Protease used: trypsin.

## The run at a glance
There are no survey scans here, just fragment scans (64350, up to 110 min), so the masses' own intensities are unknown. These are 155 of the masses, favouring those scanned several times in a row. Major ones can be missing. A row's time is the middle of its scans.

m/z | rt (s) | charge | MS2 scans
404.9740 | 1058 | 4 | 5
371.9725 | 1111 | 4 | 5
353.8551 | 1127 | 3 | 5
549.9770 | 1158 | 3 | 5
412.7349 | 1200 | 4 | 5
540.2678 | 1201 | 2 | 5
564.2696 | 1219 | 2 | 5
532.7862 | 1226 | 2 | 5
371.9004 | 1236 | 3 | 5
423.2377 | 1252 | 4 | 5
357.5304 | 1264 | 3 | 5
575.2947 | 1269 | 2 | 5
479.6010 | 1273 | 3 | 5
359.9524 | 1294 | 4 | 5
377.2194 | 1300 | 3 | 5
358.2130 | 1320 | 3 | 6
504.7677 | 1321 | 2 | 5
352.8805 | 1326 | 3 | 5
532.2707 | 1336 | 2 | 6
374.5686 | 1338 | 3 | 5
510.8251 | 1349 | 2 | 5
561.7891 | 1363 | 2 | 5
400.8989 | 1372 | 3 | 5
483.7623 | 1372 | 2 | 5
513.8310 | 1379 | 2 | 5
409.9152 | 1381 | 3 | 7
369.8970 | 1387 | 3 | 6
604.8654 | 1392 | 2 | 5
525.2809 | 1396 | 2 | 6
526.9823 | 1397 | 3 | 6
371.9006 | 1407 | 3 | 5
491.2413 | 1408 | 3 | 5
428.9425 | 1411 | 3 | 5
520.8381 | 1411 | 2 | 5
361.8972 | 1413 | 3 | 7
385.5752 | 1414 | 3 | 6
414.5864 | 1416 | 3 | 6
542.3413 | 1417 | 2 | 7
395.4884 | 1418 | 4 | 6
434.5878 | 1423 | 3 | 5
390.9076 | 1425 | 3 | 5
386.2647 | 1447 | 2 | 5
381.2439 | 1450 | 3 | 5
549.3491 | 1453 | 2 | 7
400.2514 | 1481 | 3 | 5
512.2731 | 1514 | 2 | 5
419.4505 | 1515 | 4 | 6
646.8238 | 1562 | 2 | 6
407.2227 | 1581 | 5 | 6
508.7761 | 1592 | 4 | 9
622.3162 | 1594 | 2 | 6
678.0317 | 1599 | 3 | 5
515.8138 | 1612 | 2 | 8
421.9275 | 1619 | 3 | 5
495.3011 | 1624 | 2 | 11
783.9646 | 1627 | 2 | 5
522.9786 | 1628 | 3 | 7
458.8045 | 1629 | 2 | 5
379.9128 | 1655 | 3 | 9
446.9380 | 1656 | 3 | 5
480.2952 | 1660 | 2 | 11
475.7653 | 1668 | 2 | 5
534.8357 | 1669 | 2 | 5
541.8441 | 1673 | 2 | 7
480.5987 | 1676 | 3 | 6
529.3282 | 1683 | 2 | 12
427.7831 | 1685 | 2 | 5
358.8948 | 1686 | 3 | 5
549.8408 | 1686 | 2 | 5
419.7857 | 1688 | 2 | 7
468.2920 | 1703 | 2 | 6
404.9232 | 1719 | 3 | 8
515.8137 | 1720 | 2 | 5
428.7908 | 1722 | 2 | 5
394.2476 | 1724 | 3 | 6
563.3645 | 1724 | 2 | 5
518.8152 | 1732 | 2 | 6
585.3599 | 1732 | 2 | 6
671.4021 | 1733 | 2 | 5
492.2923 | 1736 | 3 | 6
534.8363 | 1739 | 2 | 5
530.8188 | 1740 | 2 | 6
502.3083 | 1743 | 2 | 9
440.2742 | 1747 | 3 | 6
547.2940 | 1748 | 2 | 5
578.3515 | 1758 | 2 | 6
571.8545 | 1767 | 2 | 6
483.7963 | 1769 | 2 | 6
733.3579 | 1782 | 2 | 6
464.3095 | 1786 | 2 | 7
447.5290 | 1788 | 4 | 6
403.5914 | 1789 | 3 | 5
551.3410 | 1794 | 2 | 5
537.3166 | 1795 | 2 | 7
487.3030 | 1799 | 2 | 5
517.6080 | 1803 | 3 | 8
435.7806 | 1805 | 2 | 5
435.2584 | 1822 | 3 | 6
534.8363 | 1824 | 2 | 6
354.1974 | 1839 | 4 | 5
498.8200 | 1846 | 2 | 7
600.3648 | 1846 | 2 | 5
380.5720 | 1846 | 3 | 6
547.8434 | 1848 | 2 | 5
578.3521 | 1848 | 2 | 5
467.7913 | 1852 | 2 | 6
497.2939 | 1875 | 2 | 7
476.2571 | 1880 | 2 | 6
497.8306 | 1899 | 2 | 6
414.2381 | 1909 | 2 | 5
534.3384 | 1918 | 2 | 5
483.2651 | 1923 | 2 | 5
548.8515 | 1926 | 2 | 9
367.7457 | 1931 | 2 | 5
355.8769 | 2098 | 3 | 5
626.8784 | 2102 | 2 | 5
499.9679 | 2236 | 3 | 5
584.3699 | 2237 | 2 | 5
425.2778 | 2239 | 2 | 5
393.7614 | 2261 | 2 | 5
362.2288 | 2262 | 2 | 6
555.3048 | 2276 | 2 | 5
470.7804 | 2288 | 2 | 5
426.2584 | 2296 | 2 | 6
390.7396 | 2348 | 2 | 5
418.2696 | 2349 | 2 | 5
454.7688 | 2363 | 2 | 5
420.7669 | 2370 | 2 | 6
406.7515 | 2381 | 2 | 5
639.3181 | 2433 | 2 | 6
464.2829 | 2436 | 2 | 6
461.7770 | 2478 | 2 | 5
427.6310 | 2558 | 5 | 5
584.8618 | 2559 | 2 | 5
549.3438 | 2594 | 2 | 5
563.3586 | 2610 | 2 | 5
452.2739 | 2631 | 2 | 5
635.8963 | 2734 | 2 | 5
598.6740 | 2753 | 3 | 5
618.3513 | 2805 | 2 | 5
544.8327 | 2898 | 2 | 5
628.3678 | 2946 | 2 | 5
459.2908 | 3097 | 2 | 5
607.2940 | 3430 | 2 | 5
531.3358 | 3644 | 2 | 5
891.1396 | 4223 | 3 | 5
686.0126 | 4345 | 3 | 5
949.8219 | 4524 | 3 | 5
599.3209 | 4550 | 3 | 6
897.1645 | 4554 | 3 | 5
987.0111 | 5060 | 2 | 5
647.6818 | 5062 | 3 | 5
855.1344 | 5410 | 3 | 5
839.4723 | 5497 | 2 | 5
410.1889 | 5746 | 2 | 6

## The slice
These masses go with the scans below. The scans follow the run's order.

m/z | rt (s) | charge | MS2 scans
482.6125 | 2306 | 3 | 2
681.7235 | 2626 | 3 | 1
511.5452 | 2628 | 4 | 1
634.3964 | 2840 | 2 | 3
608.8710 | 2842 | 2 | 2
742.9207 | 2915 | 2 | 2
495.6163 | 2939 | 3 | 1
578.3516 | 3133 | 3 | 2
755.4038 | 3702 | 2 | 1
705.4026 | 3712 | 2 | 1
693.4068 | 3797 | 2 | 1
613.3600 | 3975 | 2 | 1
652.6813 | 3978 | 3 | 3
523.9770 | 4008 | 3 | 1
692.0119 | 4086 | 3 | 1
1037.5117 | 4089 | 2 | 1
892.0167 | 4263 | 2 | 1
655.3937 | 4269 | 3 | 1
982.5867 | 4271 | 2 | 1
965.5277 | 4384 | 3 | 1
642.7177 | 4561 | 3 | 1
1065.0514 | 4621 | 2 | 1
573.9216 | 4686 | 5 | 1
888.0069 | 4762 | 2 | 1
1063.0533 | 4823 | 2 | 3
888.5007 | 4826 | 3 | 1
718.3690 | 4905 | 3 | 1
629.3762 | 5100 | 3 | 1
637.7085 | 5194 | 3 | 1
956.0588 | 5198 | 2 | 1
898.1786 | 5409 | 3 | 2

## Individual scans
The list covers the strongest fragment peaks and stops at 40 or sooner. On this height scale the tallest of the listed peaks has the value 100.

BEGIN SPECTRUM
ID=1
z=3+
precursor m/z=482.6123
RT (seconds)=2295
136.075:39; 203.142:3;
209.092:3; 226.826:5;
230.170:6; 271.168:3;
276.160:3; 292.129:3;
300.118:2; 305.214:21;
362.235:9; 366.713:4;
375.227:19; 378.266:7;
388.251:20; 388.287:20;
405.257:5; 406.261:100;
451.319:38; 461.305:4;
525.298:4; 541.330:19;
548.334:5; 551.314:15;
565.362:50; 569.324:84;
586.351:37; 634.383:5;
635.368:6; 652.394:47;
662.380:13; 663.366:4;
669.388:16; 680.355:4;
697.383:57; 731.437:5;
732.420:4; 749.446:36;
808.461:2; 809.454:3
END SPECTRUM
Peak labels: 406.261: b1; 569.324: b2; 697.383: b3; 565.362: y2; 652.394: y3; 136.075: imm(Y); 451.319: y1; 749.446: y4; 305.214: intact tag; 541.330: a2; 375.227: y4^2; 669.388: a3; 551.314: b2-H2O; 378.266: a1; 635.368: y3-NH3; 548.334: y2-NH3; 634.383: y3-H2O; 731.437: y4-H2O; 680.355: b3-NH3; 732.420: y4-NH3; 366.713: y4-NH3^2; 292.129: YQ internal
Putative IDs: {"(tmtpro)-TYQPSNK(tmtpro)": "99%"}

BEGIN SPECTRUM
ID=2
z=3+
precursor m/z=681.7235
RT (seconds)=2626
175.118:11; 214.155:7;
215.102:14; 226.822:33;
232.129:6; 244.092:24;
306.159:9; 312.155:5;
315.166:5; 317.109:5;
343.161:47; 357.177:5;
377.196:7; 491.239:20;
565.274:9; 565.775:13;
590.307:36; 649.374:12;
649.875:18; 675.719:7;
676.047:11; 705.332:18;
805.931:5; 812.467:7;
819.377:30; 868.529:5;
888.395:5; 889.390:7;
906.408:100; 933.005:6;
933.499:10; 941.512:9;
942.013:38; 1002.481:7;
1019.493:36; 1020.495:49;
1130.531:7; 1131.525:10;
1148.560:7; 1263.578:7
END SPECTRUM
Peak labels: 676.047: precursor-NH3^3; 812.467: y12^2; 675.719: precursor-H2O^3; 868.529: y4
Putative IDs: {"(tmtpro)-DVATGGRVDRFNK(tmtpro)": "60%"}

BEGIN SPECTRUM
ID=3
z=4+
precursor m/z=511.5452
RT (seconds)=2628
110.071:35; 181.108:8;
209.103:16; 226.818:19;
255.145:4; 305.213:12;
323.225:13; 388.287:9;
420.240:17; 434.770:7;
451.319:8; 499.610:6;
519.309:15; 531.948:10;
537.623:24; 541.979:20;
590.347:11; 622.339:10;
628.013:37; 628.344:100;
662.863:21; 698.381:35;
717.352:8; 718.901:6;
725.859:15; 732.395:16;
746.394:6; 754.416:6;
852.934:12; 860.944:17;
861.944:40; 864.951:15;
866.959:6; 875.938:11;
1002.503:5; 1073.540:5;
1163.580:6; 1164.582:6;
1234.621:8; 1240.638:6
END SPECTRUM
Peak labels: 541.979: y12^3; 420.240: b1; 519.309: b2; 305.213: intact tag; 590.347: b3; 451.319: y1; 434.770: y4^2; 754.416: y11-NH3^2; 718.901: y10-NH3^2
Putative IDs: {"(tmtpro)-DVATGGRVDRFNK(tmtpro)": "90%"}

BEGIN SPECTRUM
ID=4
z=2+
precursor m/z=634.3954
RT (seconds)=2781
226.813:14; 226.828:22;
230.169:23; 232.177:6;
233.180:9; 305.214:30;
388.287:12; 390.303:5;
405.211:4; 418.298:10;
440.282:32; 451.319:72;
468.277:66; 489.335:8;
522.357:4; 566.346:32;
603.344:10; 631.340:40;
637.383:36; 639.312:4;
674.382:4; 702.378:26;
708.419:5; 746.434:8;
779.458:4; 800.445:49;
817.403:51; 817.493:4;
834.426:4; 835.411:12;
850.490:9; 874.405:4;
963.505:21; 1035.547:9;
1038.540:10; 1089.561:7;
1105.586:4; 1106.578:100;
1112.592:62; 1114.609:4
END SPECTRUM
Peak labels: 451.319: y1; 305.214: intact tag; 418.298: b1; 850.490: y6; 489.335: b2; 746.434: b5; 708.419: y4; 390.303: a1; 522.357: y2; 779.458: y5
Putative IDs: {"(tmtpro)-LAAGEAK(tmtpro)": "80%"}

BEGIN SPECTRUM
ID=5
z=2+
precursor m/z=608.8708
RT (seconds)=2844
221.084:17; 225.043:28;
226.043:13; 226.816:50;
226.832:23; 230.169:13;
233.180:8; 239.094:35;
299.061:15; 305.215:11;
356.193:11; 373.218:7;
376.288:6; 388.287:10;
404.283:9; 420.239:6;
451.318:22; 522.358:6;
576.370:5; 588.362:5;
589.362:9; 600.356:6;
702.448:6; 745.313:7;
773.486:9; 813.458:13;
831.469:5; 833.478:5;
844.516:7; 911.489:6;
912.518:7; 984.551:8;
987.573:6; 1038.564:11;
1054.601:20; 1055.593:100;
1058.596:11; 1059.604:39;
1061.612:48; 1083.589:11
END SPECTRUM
Peak labels: 813.458: y8; 305.215: intact tag; 356.193: y3-NH3; 404.283: b1; 589.362: b3; 773.486: b5; 373.218: y3; 844.516: b6; 702.448: b4; 376.288: a1; 600.356: precursor-NH3^2
Putative IDs: {"(tmtpro)-VNAIAAPTR": "90%"}

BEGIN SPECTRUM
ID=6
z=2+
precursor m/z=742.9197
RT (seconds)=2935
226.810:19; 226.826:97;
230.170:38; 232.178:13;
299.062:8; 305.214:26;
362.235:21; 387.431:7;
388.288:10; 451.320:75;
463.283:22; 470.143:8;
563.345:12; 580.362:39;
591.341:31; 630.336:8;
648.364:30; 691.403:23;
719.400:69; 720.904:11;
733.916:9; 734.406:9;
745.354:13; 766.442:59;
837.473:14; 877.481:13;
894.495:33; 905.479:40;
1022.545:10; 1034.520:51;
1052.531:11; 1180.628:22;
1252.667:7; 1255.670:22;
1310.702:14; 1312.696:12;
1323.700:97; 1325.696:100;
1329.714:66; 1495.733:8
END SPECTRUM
Peak labels: 451.320: y1; 719.400: b5; 766.442: y3; 1034.520: b7; 905.479: b6; 580.362: y2; 894.495: y5; 591.341: b3; 648.364: b4; 305.214: intact tag; 691.403: a5; 463.283: b2; 362.235: b1; 837.473: y4; 877.481: y5-NH3; 563.345: a3; 733.916: precursor-H2O^2; 734.406: precursor-NH3^2
Putative IDs: {"(tmtpro)-GTQGAWEK(tmtpro)": "99%"}

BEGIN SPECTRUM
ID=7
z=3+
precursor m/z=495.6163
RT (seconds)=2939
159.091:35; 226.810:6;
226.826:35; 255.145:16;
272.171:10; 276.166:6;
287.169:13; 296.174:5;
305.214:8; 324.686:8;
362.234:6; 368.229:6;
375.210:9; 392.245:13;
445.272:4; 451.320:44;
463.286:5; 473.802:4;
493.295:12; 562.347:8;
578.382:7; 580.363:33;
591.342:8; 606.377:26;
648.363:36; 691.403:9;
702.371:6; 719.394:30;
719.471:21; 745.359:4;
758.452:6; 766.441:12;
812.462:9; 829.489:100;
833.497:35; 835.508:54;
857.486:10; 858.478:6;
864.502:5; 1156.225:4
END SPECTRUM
The same neutral mass as scan 6, at another charge and at about the same time. Recurring here: that scan's b1, b2, b3, b4, b5, y1, y2 and y3.
Peak labels: 451.320: y1; 648.363: b4; 159.091: imm(W); 580.363: y2; 719.394: b5; 766.441: y3; 691.403: a5; 375.210: y3-NH3^2; 305.214: intact tag; 591.342: b3; 562.347: y2-H2O; 702.371: b5-NH3; 362.234: b1; 463.286: b2; 445.272: b2-H2O
Putative IDs: {"(tmtpro)-GTQGAWEK(tmtpro)": "99%"}

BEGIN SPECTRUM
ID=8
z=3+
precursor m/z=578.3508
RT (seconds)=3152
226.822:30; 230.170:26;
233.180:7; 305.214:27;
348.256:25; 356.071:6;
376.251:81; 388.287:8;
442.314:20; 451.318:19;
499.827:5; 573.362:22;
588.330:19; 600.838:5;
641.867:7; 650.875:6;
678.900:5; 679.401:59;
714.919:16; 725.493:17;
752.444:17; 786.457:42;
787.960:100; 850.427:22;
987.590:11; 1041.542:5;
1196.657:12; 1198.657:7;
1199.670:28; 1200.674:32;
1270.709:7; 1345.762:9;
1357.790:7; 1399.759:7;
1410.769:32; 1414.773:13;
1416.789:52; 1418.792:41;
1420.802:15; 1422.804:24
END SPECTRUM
Peak labels: 376.251: b1; 679.401: y6^2; 305.214: intact tag; 348.256: a1; 850.427: b5; 573.362: y4^2; 442.314: y2^2; 588.330: b3; 451.318: y1; 1357.790: y6; 641.867: b6^2; 499.827: y3^2
Putative IDs: {"(tmtpro)-APDFDK(tmtpro)K(tmtpro)": "99%"}

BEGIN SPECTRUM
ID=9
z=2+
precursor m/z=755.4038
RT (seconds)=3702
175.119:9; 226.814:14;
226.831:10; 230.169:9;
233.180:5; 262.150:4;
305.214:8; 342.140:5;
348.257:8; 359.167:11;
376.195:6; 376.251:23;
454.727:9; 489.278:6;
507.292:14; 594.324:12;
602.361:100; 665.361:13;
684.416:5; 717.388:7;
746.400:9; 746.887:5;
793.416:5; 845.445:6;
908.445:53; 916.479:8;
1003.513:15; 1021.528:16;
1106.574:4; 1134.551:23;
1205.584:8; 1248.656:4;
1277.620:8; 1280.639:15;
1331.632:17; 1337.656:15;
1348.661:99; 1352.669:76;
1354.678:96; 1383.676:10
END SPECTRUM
Peak labels: 602.361: y5; 908.445: b6; 376.251: b1; 1134.551: y10; 1021.528: b7; 1003.513: y9; 507.292: b2; 665.361: b4; 594.324: b3; 359.167: y3-NH3; 746.400: precursor-H2O^2; 175.119: y1; 305.214: intact tag; 348.257: a1; 916.479: y8; 717.388: y6; 489.278: y4; 376.195: y3; 845.445: y7; 746.887: precursor-NH3^2; 793.416: b5; 1248.656: b9; 262.150: y2
Putative IDs: {"(tmtpro)-AMSAQDLLNSR": "99%"}

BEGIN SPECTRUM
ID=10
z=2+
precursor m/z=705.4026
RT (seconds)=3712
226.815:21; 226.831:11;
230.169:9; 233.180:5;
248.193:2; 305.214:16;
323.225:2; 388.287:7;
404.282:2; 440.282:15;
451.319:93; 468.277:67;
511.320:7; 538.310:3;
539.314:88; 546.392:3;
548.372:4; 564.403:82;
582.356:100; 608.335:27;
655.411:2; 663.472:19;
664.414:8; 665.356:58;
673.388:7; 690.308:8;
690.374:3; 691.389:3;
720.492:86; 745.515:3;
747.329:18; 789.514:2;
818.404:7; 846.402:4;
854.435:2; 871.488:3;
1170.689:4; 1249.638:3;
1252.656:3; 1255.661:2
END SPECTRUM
Peak labels: 451.319: y1; 539.314: b2; 720.492: y4; 564.403: y2; 468.277: b1; 663.472: y3; 747.329: b4; 305.214: intact tag; 440.282: a1; 690.308: b3; 818.404: a5; 511.320: a2; 846.402: b5; 871.488: y5; 546.392: y2-H2O
Putative IDs: {"(tmtpro)-YAC(triox)GVIK(tmtpro)": "90%"}

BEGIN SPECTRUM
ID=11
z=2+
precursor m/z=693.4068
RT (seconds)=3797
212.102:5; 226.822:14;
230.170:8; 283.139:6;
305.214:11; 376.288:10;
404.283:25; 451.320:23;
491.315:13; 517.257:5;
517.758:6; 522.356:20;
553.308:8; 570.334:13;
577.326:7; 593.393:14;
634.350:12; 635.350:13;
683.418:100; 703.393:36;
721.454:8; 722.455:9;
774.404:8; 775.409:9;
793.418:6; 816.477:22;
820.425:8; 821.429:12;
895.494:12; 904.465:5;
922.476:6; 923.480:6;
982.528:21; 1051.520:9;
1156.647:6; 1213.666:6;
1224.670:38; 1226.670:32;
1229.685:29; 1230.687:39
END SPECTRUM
Peak labels: 683.418: y6; 703.393: b4; 404.283: b1; 816.477: b5; 982.528: y9; 491.315: b2; 570.334: y5; 895.494: y8; 305.214: intact tag; 376.288: a1; 553.308: y5-NH3; 283.139: PNA internal; 212.102: PN internal
Putative IDs: {"(tmtpro)-VSPDLPNALR": "90%"}
Probable co-eluting peptide: (tmtpro)-NASGWTEMTAGAAAK(tmtpro)/3 at m/z 692.03, with 451.320: y1; 522.356: y2; 577.326: b3; 593.393: y3; 634.350: b4; 721.454: y5; 820.425: b5

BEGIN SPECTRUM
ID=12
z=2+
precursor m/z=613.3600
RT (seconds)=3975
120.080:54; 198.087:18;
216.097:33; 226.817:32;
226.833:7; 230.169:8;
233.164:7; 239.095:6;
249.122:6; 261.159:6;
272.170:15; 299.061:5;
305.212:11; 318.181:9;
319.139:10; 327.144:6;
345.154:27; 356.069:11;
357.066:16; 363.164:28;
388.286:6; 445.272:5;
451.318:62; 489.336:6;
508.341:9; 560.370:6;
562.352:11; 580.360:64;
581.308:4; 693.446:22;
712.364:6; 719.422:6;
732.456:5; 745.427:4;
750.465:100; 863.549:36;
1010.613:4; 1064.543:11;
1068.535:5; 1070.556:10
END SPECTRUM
Peak labels: 750.465: y4; 580.360: y2; 451.318: y1; 120.080: imm(F); 863.549: y5; 216.097: b2; 363.164: b3; 345.154: b3-H2O; 693.446: y3; 198.087: b2-H2O; 562.352: y2-H2O; 305.212: intact tag; 318.181: FLG internal; 233.164: FL-CO internal; 249.122: TF internal; 261.159: FL internal; 732.456: y4-H2O; 1010.613: y6
Putative IDs: {"NTFLGLEK(tmtpro)": "99%"}

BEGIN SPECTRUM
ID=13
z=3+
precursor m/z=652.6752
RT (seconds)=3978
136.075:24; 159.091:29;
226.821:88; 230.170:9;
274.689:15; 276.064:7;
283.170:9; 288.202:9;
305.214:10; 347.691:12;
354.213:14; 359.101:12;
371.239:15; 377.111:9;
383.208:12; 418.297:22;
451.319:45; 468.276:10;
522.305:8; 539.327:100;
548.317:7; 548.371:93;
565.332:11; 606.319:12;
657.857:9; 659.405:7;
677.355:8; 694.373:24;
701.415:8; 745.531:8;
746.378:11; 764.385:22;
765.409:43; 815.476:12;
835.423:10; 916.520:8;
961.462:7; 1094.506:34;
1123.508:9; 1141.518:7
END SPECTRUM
Peak labels: 548.371: y2; 451.319: y1; 1094.506: b8; 159.091: imm(W); 764.385: b4; 274.689: y2^2; 606.319: b2; 746.378: b4-H2O; 305.214: intact tag; 835.423: b5; 677.355: b3; 659.405: y3-NH3; 961.462: b7-H2O
Putative IDs: {"(tmtpro)-WDASAGSDWQPK(tmtpro)": "99%"}
Probable co-eluting peptide: (tmtpro)-LM(ox)EAC(cam)DTYIPAPVR/3 at m/z 652.67, with 371.239: y3; 539.327: y5; 565.332: b2; 694.373: b3; 765.409: b4; 815.476: y7; 916.520: y8; 1141.518: b7

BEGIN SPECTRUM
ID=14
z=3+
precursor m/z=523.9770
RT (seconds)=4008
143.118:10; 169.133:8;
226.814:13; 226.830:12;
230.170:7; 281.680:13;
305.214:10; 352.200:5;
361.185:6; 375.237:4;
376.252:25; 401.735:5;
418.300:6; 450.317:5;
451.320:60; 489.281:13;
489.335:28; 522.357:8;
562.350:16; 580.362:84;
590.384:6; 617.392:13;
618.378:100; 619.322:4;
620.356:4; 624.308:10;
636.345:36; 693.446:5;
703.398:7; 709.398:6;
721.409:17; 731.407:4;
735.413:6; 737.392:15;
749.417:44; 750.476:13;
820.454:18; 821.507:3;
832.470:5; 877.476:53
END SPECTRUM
Peak labels: 618.378: b3; 580.362: y2; 451.320: y1; 877.476: b6; 749.417: b4; 489.335: b2; 376.252: b1; 820.454: b5; 562.350: y2-H2O; 281.680: y2-H2O^2; 305.214: intact tag; 590.384: a3; 693.446: y3; 731.407: b4-H2O; 821.507: y5
Putative IDs: {"(tmtpro)-AIEMAGIEK(tmtpro)": "99%"}

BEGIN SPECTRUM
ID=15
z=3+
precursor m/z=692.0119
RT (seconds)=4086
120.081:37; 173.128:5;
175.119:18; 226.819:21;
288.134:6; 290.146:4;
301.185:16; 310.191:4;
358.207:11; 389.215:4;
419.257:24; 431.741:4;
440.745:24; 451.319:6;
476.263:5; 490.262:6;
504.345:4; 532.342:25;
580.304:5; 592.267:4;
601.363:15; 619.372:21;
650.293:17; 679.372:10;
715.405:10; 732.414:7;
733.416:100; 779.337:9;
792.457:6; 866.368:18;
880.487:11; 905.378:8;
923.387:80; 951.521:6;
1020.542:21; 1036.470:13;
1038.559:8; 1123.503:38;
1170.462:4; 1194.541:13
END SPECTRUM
Peak labels: 733.416: b4; 923.387: y8; 1123.503: y10; 120.081: imm(F); 532.342: b2; 419.257: b1; 619.372: b3; 1020.542: b7-H2O; 175.119: y1; 866.368: y7; 650.293: y5; 601.363: b3-H2O; 1036.470: y9; 1194.541: y11; 880.487: b5; 715.405: b4-H2O; 779.337: y6; 1038.559: b7; 905.378: y8-H2O; 951.521: b6; 490.262: y4; 504.345: a2; 389.215: y3; 290.146: y2
Putative IDs: {"(tmtpro)-NLSNFASLGSEC(cam)TVDR": "99%"}

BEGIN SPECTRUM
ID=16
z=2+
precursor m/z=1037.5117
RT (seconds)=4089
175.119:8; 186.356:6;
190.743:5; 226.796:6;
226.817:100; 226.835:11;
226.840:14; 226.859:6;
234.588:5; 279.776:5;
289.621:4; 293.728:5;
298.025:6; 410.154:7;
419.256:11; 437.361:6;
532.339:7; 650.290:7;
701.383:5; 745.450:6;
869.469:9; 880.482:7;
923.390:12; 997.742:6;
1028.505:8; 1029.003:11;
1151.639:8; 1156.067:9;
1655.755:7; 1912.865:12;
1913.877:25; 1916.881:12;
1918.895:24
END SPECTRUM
The same neutral mass as scan 15, at another charge and at about the same time. Shared peaks include that scan's b1, b2, b5, y1, y5 and y8.
Peak labels: 923.390: y8; 1029.003: precursor-NH3^2; 419.256: b1; 1151.639: b8; 175.119: y1; 1028.505: precursor-H2O^2; 1655.755: y15; 880.482: b5; 650.290: y5; 532.339: b2
Putative IDs: {"(tmtpro)-NLSNFASLGSEC(cam)TVDR": "90%"}

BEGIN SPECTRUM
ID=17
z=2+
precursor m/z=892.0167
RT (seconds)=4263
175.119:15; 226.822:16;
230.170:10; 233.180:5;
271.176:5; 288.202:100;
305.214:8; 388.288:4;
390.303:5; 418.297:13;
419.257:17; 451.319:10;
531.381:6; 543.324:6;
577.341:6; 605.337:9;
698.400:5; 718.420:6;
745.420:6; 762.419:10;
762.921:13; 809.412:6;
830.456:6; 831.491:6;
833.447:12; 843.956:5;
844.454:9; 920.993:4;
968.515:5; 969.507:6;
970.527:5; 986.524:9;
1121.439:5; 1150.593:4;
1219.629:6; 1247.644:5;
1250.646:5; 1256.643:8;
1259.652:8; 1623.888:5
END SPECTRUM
Peak labels: 418.297: b1; 451.319: y1; 305.214: intact tag; 531.381: b2; 831.491: b5; 1219.629: b9; 390.303: a1
Putative IDs: {"(tmtpro)-IIANDMGAEIK(tmtpro)": "90%"}

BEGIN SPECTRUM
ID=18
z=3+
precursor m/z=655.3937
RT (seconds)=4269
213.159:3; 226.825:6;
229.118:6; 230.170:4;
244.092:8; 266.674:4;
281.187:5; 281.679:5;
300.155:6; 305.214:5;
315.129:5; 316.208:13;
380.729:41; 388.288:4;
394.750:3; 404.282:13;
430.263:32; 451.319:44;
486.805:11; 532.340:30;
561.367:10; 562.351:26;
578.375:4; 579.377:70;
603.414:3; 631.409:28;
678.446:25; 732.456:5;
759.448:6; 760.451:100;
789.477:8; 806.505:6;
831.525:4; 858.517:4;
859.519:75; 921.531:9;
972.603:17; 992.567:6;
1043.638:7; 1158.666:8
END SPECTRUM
Peak labels: 760.451: b4; 859.519: b5; 579.377: y2; 451.319: y1; 532.340: b2; 631.409: b3; 562.351: y2-NH3; 678.446: y3; 972.603: b6; 404.282: b1; 561.367: y2-H2O; 921.531: y5; 789.477: y4-NH3; 244.092: DQ internal; 1158.666: b8; 1043.638: b7; 300.155: LAD internal; 229.118: VE internal; 992.567: y6; 806.505: y4; 305.214: intact tag; 315.129: ADQ internal; 281.679: y2-NH3^2; 732.456: a4; 831.525: a5; 603.414: a3; 213.159: VL internal
Putative IDs: {"(tmtpro)-VQVEVLADQVQK(tmtpro)": "99%"}

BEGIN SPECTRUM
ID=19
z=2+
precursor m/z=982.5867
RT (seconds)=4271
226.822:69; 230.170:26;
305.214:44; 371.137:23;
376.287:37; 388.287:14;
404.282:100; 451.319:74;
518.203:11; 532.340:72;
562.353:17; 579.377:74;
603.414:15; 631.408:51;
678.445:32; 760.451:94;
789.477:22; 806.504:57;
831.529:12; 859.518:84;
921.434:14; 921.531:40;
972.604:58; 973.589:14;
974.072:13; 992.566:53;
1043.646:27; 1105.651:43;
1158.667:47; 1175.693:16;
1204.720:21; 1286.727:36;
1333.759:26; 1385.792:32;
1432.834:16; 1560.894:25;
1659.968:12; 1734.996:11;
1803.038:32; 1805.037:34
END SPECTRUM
Same neutral mass as scan 18, in a different charge state and at about the same time. The peaks in common include scan 18's b7, b8, y1, y2, y3, y4, y5 and y6.
Peak labels: 404.282: b1; 760.451: b4; 859.518: b5; 579.377: y2; 451.319: y1; 532.340: b2; 972.604: b6; 806.504: y4; 992.566: y6; 631.408: b3; 1158.667: b8; 305.214: intact tag; 1105.651: y7; 921.531: y5; 376.287: a1; 1286.727: b9; 678.445: y3; 1385.792: b10; 1043.646: b7; 1333.759: y9; 1560.894: y11; 789.477: y4-NH3; 1204.720: y8; 562.353: y2-NH3; 1432.834: y10; 603.414: a3; 974.072: precursor-NH3^2; 831.529: a5
Putative IDs: {"(tmtpro)-VQVEVLADQVQK(tmtpro)": "99%"}

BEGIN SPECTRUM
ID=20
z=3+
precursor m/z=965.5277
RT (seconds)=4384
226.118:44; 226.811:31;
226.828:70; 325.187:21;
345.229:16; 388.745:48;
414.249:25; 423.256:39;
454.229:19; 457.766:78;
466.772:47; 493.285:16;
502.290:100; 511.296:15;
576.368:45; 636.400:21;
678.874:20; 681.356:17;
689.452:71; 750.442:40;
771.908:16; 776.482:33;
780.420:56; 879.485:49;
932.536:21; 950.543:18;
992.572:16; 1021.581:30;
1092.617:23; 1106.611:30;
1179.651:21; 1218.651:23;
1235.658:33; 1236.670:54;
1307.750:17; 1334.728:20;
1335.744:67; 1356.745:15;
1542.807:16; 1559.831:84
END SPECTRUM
Peak labels: 1559.831: y11; 689.452: b4; 1335.744: b12; 780.420: y11^2; 1236.670: b11; 879.485: y5; 576.368: b3; 226.118: PQ internal; 750.442: y4; 776.482: b5; 1235.658: y8; 1106.611: y7; 1021.581: b8; 1218.651: b11-H2O; 1092.617: b9; 636.400: y3; 932.536: b7-H2O; 325.187: VPQ internal; 1179.651: b10; 1334.728: y9; 454.229: PQVE internal; 950.543: b7; 681.356: PQVENL internal; 1307.750: a12; 992.572: y6; 1542.807: y11-NH3; 771.908: y11-NH3^2
Putative IDs: {"(tmtpro)-TGLLSSSAASGVPQVENLENK(tmtpro)GQ": "99%"}

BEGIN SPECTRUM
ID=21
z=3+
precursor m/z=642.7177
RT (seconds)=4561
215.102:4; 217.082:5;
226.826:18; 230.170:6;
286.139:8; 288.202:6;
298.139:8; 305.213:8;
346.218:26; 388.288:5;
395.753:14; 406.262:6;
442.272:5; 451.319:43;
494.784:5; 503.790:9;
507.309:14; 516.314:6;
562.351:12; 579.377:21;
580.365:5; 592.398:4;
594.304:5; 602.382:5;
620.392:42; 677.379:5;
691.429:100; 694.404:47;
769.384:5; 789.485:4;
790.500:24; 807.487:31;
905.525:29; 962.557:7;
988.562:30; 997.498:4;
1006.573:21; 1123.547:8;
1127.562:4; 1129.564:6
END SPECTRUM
Peak labels: 691.429: b4; 694.404: y3; 451.319: y1; 620.392: b3; 807.487: y4; 988.562: b7-H2O; 905.525: b6; 790.500: b5; 579.377: y2; 1006.573: b7; 507.309: b2; 562.351: y2-NH3; 305.213: intact tag; 286.139: AVD internal; 406.262: b1; 677.379: y3-NH3; 602.382: b3-H2O; 217.082: DT internal; 215.102: VD internal; 592.398: a3
Putative IDs: {"(tmtpro)-TTIAVDTIIN(deam)QK(tmtpro)": "85%", "(tmtpro)-TTIAVDTIINQ(deam)K(tmtpro)": "15%"}

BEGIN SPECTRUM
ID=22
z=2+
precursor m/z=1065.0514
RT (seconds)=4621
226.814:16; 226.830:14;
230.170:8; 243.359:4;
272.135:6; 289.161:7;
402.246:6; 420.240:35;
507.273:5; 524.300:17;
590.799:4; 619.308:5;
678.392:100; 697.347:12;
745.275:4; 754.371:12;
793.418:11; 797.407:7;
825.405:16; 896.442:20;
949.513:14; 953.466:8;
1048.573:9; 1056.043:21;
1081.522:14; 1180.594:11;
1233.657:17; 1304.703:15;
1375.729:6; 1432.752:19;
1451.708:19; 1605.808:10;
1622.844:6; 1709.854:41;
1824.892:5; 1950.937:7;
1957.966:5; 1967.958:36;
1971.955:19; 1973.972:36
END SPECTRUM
Peak labels: 678.392: y5; 1709.854: y16; 420.240: b1; 1056.043: precursor-H2O^2; 896.442: b6; 1451.708: b12; 1432.752: y14; 1233.657: y11; 825.405: b5; 1304.703: y12; 1081.522: b8; 949.513: y8; 754.371: b4; 697.347: b3; 793.418: y6; 1180.594: b9; 1605.808: y15-NH3; 1048.573: y9; 953.466: b7; 289.161: y2; 797.407: a5; 402.246: y3; 1375.729: y13; 272.135: y2-NH3; 507.273: b2
Putative IDs: {"(tmtpro)-DSW(kyn)GAAGQVGVDYLINR": "90%"}

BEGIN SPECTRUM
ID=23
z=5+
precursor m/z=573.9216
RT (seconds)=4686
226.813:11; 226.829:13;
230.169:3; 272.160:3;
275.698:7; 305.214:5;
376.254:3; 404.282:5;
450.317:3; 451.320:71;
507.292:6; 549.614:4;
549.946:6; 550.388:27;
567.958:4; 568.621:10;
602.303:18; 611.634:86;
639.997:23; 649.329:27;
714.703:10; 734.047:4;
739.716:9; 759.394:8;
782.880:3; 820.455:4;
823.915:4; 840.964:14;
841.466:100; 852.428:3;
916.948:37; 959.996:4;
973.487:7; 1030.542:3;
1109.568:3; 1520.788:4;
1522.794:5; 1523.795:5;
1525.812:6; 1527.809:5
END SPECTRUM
Peak labels: 611.634: b13^3; 451.320: y1; 916.948: b13^2; 550.388: y2; 649.329: b14^3; 568.621: b12^3; 739.716: b17^3; 759.394: b10^2; 973.487: b14^2; 275.698: y2^2; 549.946: b11^3 iso1; 507.292: b2; 305.214: intact tag; 549.614: b11^3; 820.455: b5; 823.915: b11^2; 272.160: ITG internal; 376.254: b1; 852.428: b12^2
Putative IDs: {"(tmtpro)-AMVVDQFREHEGEIITGVVK(tmtpro)": "99%"}

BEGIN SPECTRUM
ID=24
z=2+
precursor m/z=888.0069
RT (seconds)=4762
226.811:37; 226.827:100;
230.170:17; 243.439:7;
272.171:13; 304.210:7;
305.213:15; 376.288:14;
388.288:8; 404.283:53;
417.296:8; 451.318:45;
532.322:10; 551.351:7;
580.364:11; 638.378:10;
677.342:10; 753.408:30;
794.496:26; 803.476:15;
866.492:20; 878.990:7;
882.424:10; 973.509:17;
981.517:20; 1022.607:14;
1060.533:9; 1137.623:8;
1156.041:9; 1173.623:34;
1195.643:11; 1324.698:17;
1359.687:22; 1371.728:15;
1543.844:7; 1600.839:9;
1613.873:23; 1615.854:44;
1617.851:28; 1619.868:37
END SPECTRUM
Peak labels: 404.283: b1; 451.318: y1; 753.408: b4; 794.496: y4; 866.492: b5; 981.517: b6; 1324.698: b9; 1371.728: y9; 305.213: intact tag; 376.288: a1; 1022.607: y6; 580.364: y2; 1195.643: b8; 638.378: b3; 1137.623: y7; 878.990: precursor-H2O^2; 551.351: b2
Putative IDs: {"(tmtpro)-VFSDIDTLEK(tmtpro)": "99%"}
Probable co-eluting peptide: (tmtpro)-IADLSPTNEFIPR/2 at m/z 888.99, with 272.171: y2; 532.322: y4; 973.509: y8; 1060.533: y9; 1173.623: y10; 1359.687: y12

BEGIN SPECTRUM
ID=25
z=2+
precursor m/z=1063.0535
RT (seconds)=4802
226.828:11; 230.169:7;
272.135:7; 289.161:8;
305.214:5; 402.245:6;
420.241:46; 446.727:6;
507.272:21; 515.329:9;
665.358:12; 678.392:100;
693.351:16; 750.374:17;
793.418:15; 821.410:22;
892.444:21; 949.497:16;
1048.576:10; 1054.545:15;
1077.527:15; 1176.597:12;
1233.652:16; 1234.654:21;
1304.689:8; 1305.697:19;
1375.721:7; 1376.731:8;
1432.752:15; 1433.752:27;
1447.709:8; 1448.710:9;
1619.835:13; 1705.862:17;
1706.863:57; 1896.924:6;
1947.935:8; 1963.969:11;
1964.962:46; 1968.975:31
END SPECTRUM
Relative to scan 22, this peptide measures about 4.00 Da lighter. The peaks in common include scan 22's y3, y5, y6, y9, y11, y12, y13 and y14. Moved by the same mass: that scan's b3 to 693.351, b4 to 750.374, b5 to 821.410, b6 to 892.444, b8 to 1077.527.
Peak labels: 678.392: y5; 420.241: b1; 821.410: b5; 507.272: b2; 892.444: b6; 1234.654: y11 iso1; 1705.862: y16; 750.374: b4; 693.351: b3; 1233.652: y11; 1432.752: y14; 1077.527: b8; 1054.545: precursor-NH3^2; 793.418: y6; 665.358: a3; 1176.597: b9; 1048.576: y9; 1448.710: b12 iso1; 515.329: y4; 1376.731: y13 iso1; 289.161: y2; 1304.689: y12; 1447.709: b12; 1375.721: y13; 272.135: y2-NH3; 402.245: y3; 305.214: intact tag
Putative IDs: {"(tmtpro)-DSWGAAGQVGVDYLINR": "99%"}

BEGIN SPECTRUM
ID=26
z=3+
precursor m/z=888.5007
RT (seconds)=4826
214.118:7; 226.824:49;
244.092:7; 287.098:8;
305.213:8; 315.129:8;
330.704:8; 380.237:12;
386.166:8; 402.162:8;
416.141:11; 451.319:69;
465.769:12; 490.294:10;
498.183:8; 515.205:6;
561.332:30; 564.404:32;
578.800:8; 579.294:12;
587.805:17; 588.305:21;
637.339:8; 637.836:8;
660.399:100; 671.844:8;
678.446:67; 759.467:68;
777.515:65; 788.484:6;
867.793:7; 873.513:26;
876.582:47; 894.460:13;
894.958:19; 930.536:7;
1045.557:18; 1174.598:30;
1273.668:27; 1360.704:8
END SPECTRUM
Peak labels: 660.399: b4; 451.319: y1; 759.467: b5; 678.446: y3; 777.515: y4; 876.582: y5; 564.404: y2; 1174.598: b9; 561.332: b3; 1273.668: b10; 873.513: b6; 1045.557: b8; 416.141: NGDE internal; 490.294: b2; 1360.704: b11; 402.162: SAEN internal; 287.098: NGD internal; 386.166: VNGD internal; 305.213: intact tag; 315.129: AEN internal; 214.118: VN internal; 244.092: EN internal; 930.536: b7
Putative IDs: {"(tmtpro)-GQAVVNGDEVSAENIVVNLK(tmtpro)": "99%"}

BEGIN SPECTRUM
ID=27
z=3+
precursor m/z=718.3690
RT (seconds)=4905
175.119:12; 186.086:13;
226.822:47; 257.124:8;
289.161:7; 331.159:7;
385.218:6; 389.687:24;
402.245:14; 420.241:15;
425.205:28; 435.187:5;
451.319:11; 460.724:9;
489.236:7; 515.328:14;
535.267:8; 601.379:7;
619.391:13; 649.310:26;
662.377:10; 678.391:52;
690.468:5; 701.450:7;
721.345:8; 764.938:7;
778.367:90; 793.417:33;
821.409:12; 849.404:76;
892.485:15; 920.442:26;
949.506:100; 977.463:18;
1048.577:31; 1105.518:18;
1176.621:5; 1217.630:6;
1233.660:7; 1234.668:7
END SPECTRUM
Compared with scan 25, this peptide measures about 27.99 Da heavier. Recurring here: scan 25's b1, y2, y3, y4, y5, y6, y9 and y11. Moved by the same mass: scan 25's b2 to 535.267, b3 to 721.345, b4 to 778.367, b5 to 849.404, b6 to 920.442.
Peak labels: 949.506: y8; 778.367: b4; 849.404: b5; 678.391: y5; 793.417: y6; 1048.577: y9; 920.442: b6; 977.463: b7; 1105.518: b8; 892.485: y7; 420.241: b1; 515.328: y4; 402.245: y3; 186.086: GQ internal; 821.409: a5; 175.119: y1; 535.267: b2; 257.124: AGQ internal; 721.345: b3; 289.161: y2; 1234.668: y11 iso1; 1233.660: y11; 385.218: y3-NH3; 435.187: GVDY internal
Putative IDs: {"(tmtpro)-DS(fo)WGAAGQVGVDYLINR": "90%"}

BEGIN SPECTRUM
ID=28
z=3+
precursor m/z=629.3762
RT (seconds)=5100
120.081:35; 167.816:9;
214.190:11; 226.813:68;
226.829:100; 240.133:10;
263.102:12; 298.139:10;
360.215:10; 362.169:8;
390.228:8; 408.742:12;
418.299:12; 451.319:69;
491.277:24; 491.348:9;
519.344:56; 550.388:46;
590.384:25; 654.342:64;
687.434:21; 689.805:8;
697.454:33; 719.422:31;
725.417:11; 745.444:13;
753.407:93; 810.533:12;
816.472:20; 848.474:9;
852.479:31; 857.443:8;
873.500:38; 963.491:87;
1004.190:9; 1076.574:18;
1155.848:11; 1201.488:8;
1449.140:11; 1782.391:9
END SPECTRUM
Peak labels: 963.491: b6; 451.319: y1; 519.344: b2; 550.388: y2; 120.081: imm(F); 697.454: y3; 719.422: b4; 590.384: b3; 1076.574: b7; 418.299: b1; 810.533: y4; 848.474: b5; 491.348: a2
Putative IDs: {"(tmtpro)-ITAEEDILFVK(tmtpro)": "65%", "(tmtpro)-LTAEEDILFVK(tmtpro)": "35%"}

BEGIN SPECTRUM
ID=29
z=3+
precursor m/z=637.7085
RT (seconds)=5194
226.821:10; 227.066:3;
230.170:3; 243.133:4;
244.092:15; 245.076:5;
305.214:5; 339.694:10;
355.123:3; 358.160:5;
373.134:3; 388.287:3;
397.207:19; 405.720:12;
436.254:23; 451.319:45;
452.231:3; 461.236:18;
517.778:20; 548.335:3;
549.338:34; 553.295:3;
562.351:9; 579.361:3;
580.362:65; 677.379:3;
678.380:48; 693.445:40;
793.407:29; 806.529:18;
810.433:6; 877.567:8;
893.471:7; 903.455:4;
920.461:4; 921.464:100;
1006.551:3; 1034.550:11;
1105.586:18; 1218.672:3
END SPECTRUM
Peak labels: 921.464: b5; 580.362: y2; 678.380: b3; 451.319: y1; 693.445: y3; 549.338: b2; 793.407: b4; 436.254: b1; 1105.586: b7; 806.529: y4; 244.092: DQ internal; 1034.550: b6; 562.351: y2-H2O; 877.567: y5; 893.471: a5; 245.076: ED internal; 358.160: LED internal; 305.214: intact tag; 243.133: LE internal; 903.455: b5-H2O; 355.123: EDQ-H2O internal; 227.066: ED-H2O internal; 373.134: EDQ internal; 1006.551: a6; 1218.672: b8
Putative IDs: {"(tmtpro)-MLEDQLALLEK(tmtpro)": "90%", "(tmtpro)-MLEDQLAILEK(tmtpro)": "10%"}

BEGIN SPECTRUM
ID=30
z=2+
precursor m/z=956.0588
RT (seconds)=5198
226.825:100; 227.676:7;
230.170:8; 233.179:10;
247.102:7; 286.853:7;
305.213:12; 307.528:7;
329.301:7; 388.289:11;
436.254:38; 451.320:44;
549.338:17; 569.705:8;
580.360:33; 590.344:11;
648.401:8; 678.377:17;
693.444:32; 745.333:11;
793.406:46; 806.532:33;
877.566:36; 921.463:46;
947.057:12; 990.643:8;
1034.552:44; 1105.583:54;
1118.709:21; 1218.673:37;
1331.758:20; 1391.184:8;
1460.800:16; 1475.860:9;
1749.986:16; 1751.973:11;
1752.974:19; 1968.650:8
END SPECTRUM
The same neutral mass as scan 29, at another charge and at about the same time. Recurring here: that scan's b6, b7, b8, y1, y2, y3, y4 and y5.
Peak labels: 1105.583: b7; 793.406: b4; 921.463: b5; 1034.552: b6; 451.320: y1; 436.254: b1; 1218.673: b8; 877.566: y5; 580.360: y2; 806.532: y4; 693.444: y3; 1118.709: y7; 1331.758: b9; 549.338: b2; 678.377: b3; 1460.800: b10; 947.057: precursor-H2O^2; 305.213: intact tag; 1475.860: y10; 990.643: y6
Putative IDs: {"(tmtpro)-MLEDQLALLEK(tmtpro)": "90%", "(tmtpro)-MLEDQLAILEK(tmtpro)": "10%"}

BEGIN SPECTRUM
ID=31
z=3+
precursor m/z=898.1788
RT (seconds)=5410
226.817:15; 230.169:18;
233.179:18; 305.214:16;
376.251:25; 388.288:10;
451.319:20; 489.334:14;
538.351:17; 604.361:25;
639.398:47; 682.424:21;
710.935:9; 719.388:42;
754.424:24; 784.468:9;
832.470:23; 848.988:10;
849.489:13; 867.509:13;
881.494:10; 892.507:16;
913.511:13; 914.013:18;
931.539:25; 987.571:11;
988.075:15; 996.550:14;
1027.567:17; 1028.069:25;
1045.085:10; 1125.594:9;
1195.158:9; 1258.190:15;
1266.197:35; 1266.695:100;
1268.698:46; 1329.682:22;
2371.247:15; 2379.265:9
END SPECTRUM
Peak labels: 639.398: y3; 719.388: b4; 931.539: b6; 376.251: b1; 1028.069: b13^2 iso1; 604.361: b3; 754.424: y4; 832.470: b5; 1329.682: y9; 682.424: b7^2; 451.319: y1; 914.013: b11^2 iso1; 1027.567: b13^2; 538.351: y2; 892.507: precursor-NH3^3; 305.214: intact tag; 988.075: y12^2 iso1; 489.334: b2; 996.550: y6; 867.509: y5; 849.489: b10^2 iso1; 913.511: b11^2; 987.571: y12^2; 881.494: y10^2; 848.988: b10^2; 1045.085: y13^2; 1125.594: y7; 784.468: b9^2; 710.935: b8^2
Putative IDs: {"(tmtpro)-AIDDLVK(tmtpro)GFEELDTSK(tmtpro)": "99%"}

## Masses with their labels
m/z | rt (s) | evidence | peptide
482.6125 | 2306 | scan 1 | (tmtpro)-TYQPSNK(tmtpro)
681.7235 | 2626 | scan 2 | (tmtpro)-DVATGGRVDRFNK(tmtpro) (uncertain)
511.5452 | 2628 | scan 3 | (tmtpro)-DVATGGRVDRFNK(tmtpro)
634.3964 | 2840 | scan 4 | (tmtpro)-LAAGEAK(tmtpro) (uncertain)
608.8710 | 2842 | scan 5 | (tmtpro)-VNAIAAPTR
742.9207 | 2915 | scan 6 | (tmtpro)-GTQGAWEK(tmtpro)
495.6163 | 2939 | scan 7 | (tmtpro)-GTQGAWEK(tmtpro)
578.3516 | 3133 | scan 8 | (tmtpro)-APDFDK(tmtpro)K(tmtpro)
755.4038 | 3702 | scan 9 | (tmtpro)-AMSAQDLLNSR
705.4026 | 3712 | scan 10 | (tmtpro)-YAC(triox)GVIK(tmtpro)
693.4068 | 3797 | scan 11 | (tmtpro)-VSPDLPNALR
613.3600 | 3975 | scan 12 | NTFLGLEK(tmtpro)
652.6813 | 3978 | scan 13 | (tmtpro)-WDASAGSDWQPK(tmtpro)
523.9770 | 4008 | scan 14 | (tmtpro)-AIEMAGIEK(tmtpro)
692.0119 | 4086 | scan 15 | (tmtpro)-NLSNFASLGSEC(cam)TVDR
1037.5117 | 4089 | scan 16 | (tmtpro)-NLSNFASLGSEC(cam)TVDR
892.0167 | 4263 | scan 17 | (tmtpro)-IIANDMGAEIK(tmtpro)
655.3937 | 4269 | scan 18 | (tmtpro)-VQVEVLADQVQK(tmtpro)
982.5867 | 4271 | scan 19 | (tmtpro)-VQVEVLADQVQK(tmtpro)
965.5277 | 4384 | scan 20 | (tmtpro)-TGLLSSSAASGVPQVENLENK(tmtpro)GQ
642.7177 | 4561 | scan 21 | (tmtpro)-TTIAVDTIIN(deam)QK(tmtpro) (site uncertain)
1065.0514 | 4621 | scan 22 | (tmtpro)-DSW(kyn)GAAGQVGVDYLINR
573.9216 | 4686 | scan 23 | (tmtpro)-AMVVDQFREHEGEIITGVVK(tmtpro)
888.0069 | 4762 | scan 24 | (tmtpro)-VFSDIDTLEK(tmtpro)
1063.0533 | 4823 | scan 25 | (tmtpro)-DSWGAAGQVGVDYLINR
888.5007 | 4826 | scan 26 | (tmtpro)-GQAVVNGDEVSAENIVVNLK(tmtpro)
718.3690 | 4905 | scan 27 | (tmtpro)-DS(fo)WGAAGQVGVDYLINR
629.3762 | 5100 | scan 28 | (tmtpro)-ITAEEDILFVK(tmtpro) (I or L uncertain)
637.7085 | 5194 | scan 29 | (tmtpro)-MLEDQLALLEK(tmtpro)
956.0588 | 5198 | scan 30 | (tmtpro)-MLEDQLALLEK(tmtpro)
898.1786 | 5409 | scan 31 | (tmtpro)-AIDDLVK(tmtpro)GFEELDTSK(tmtpro)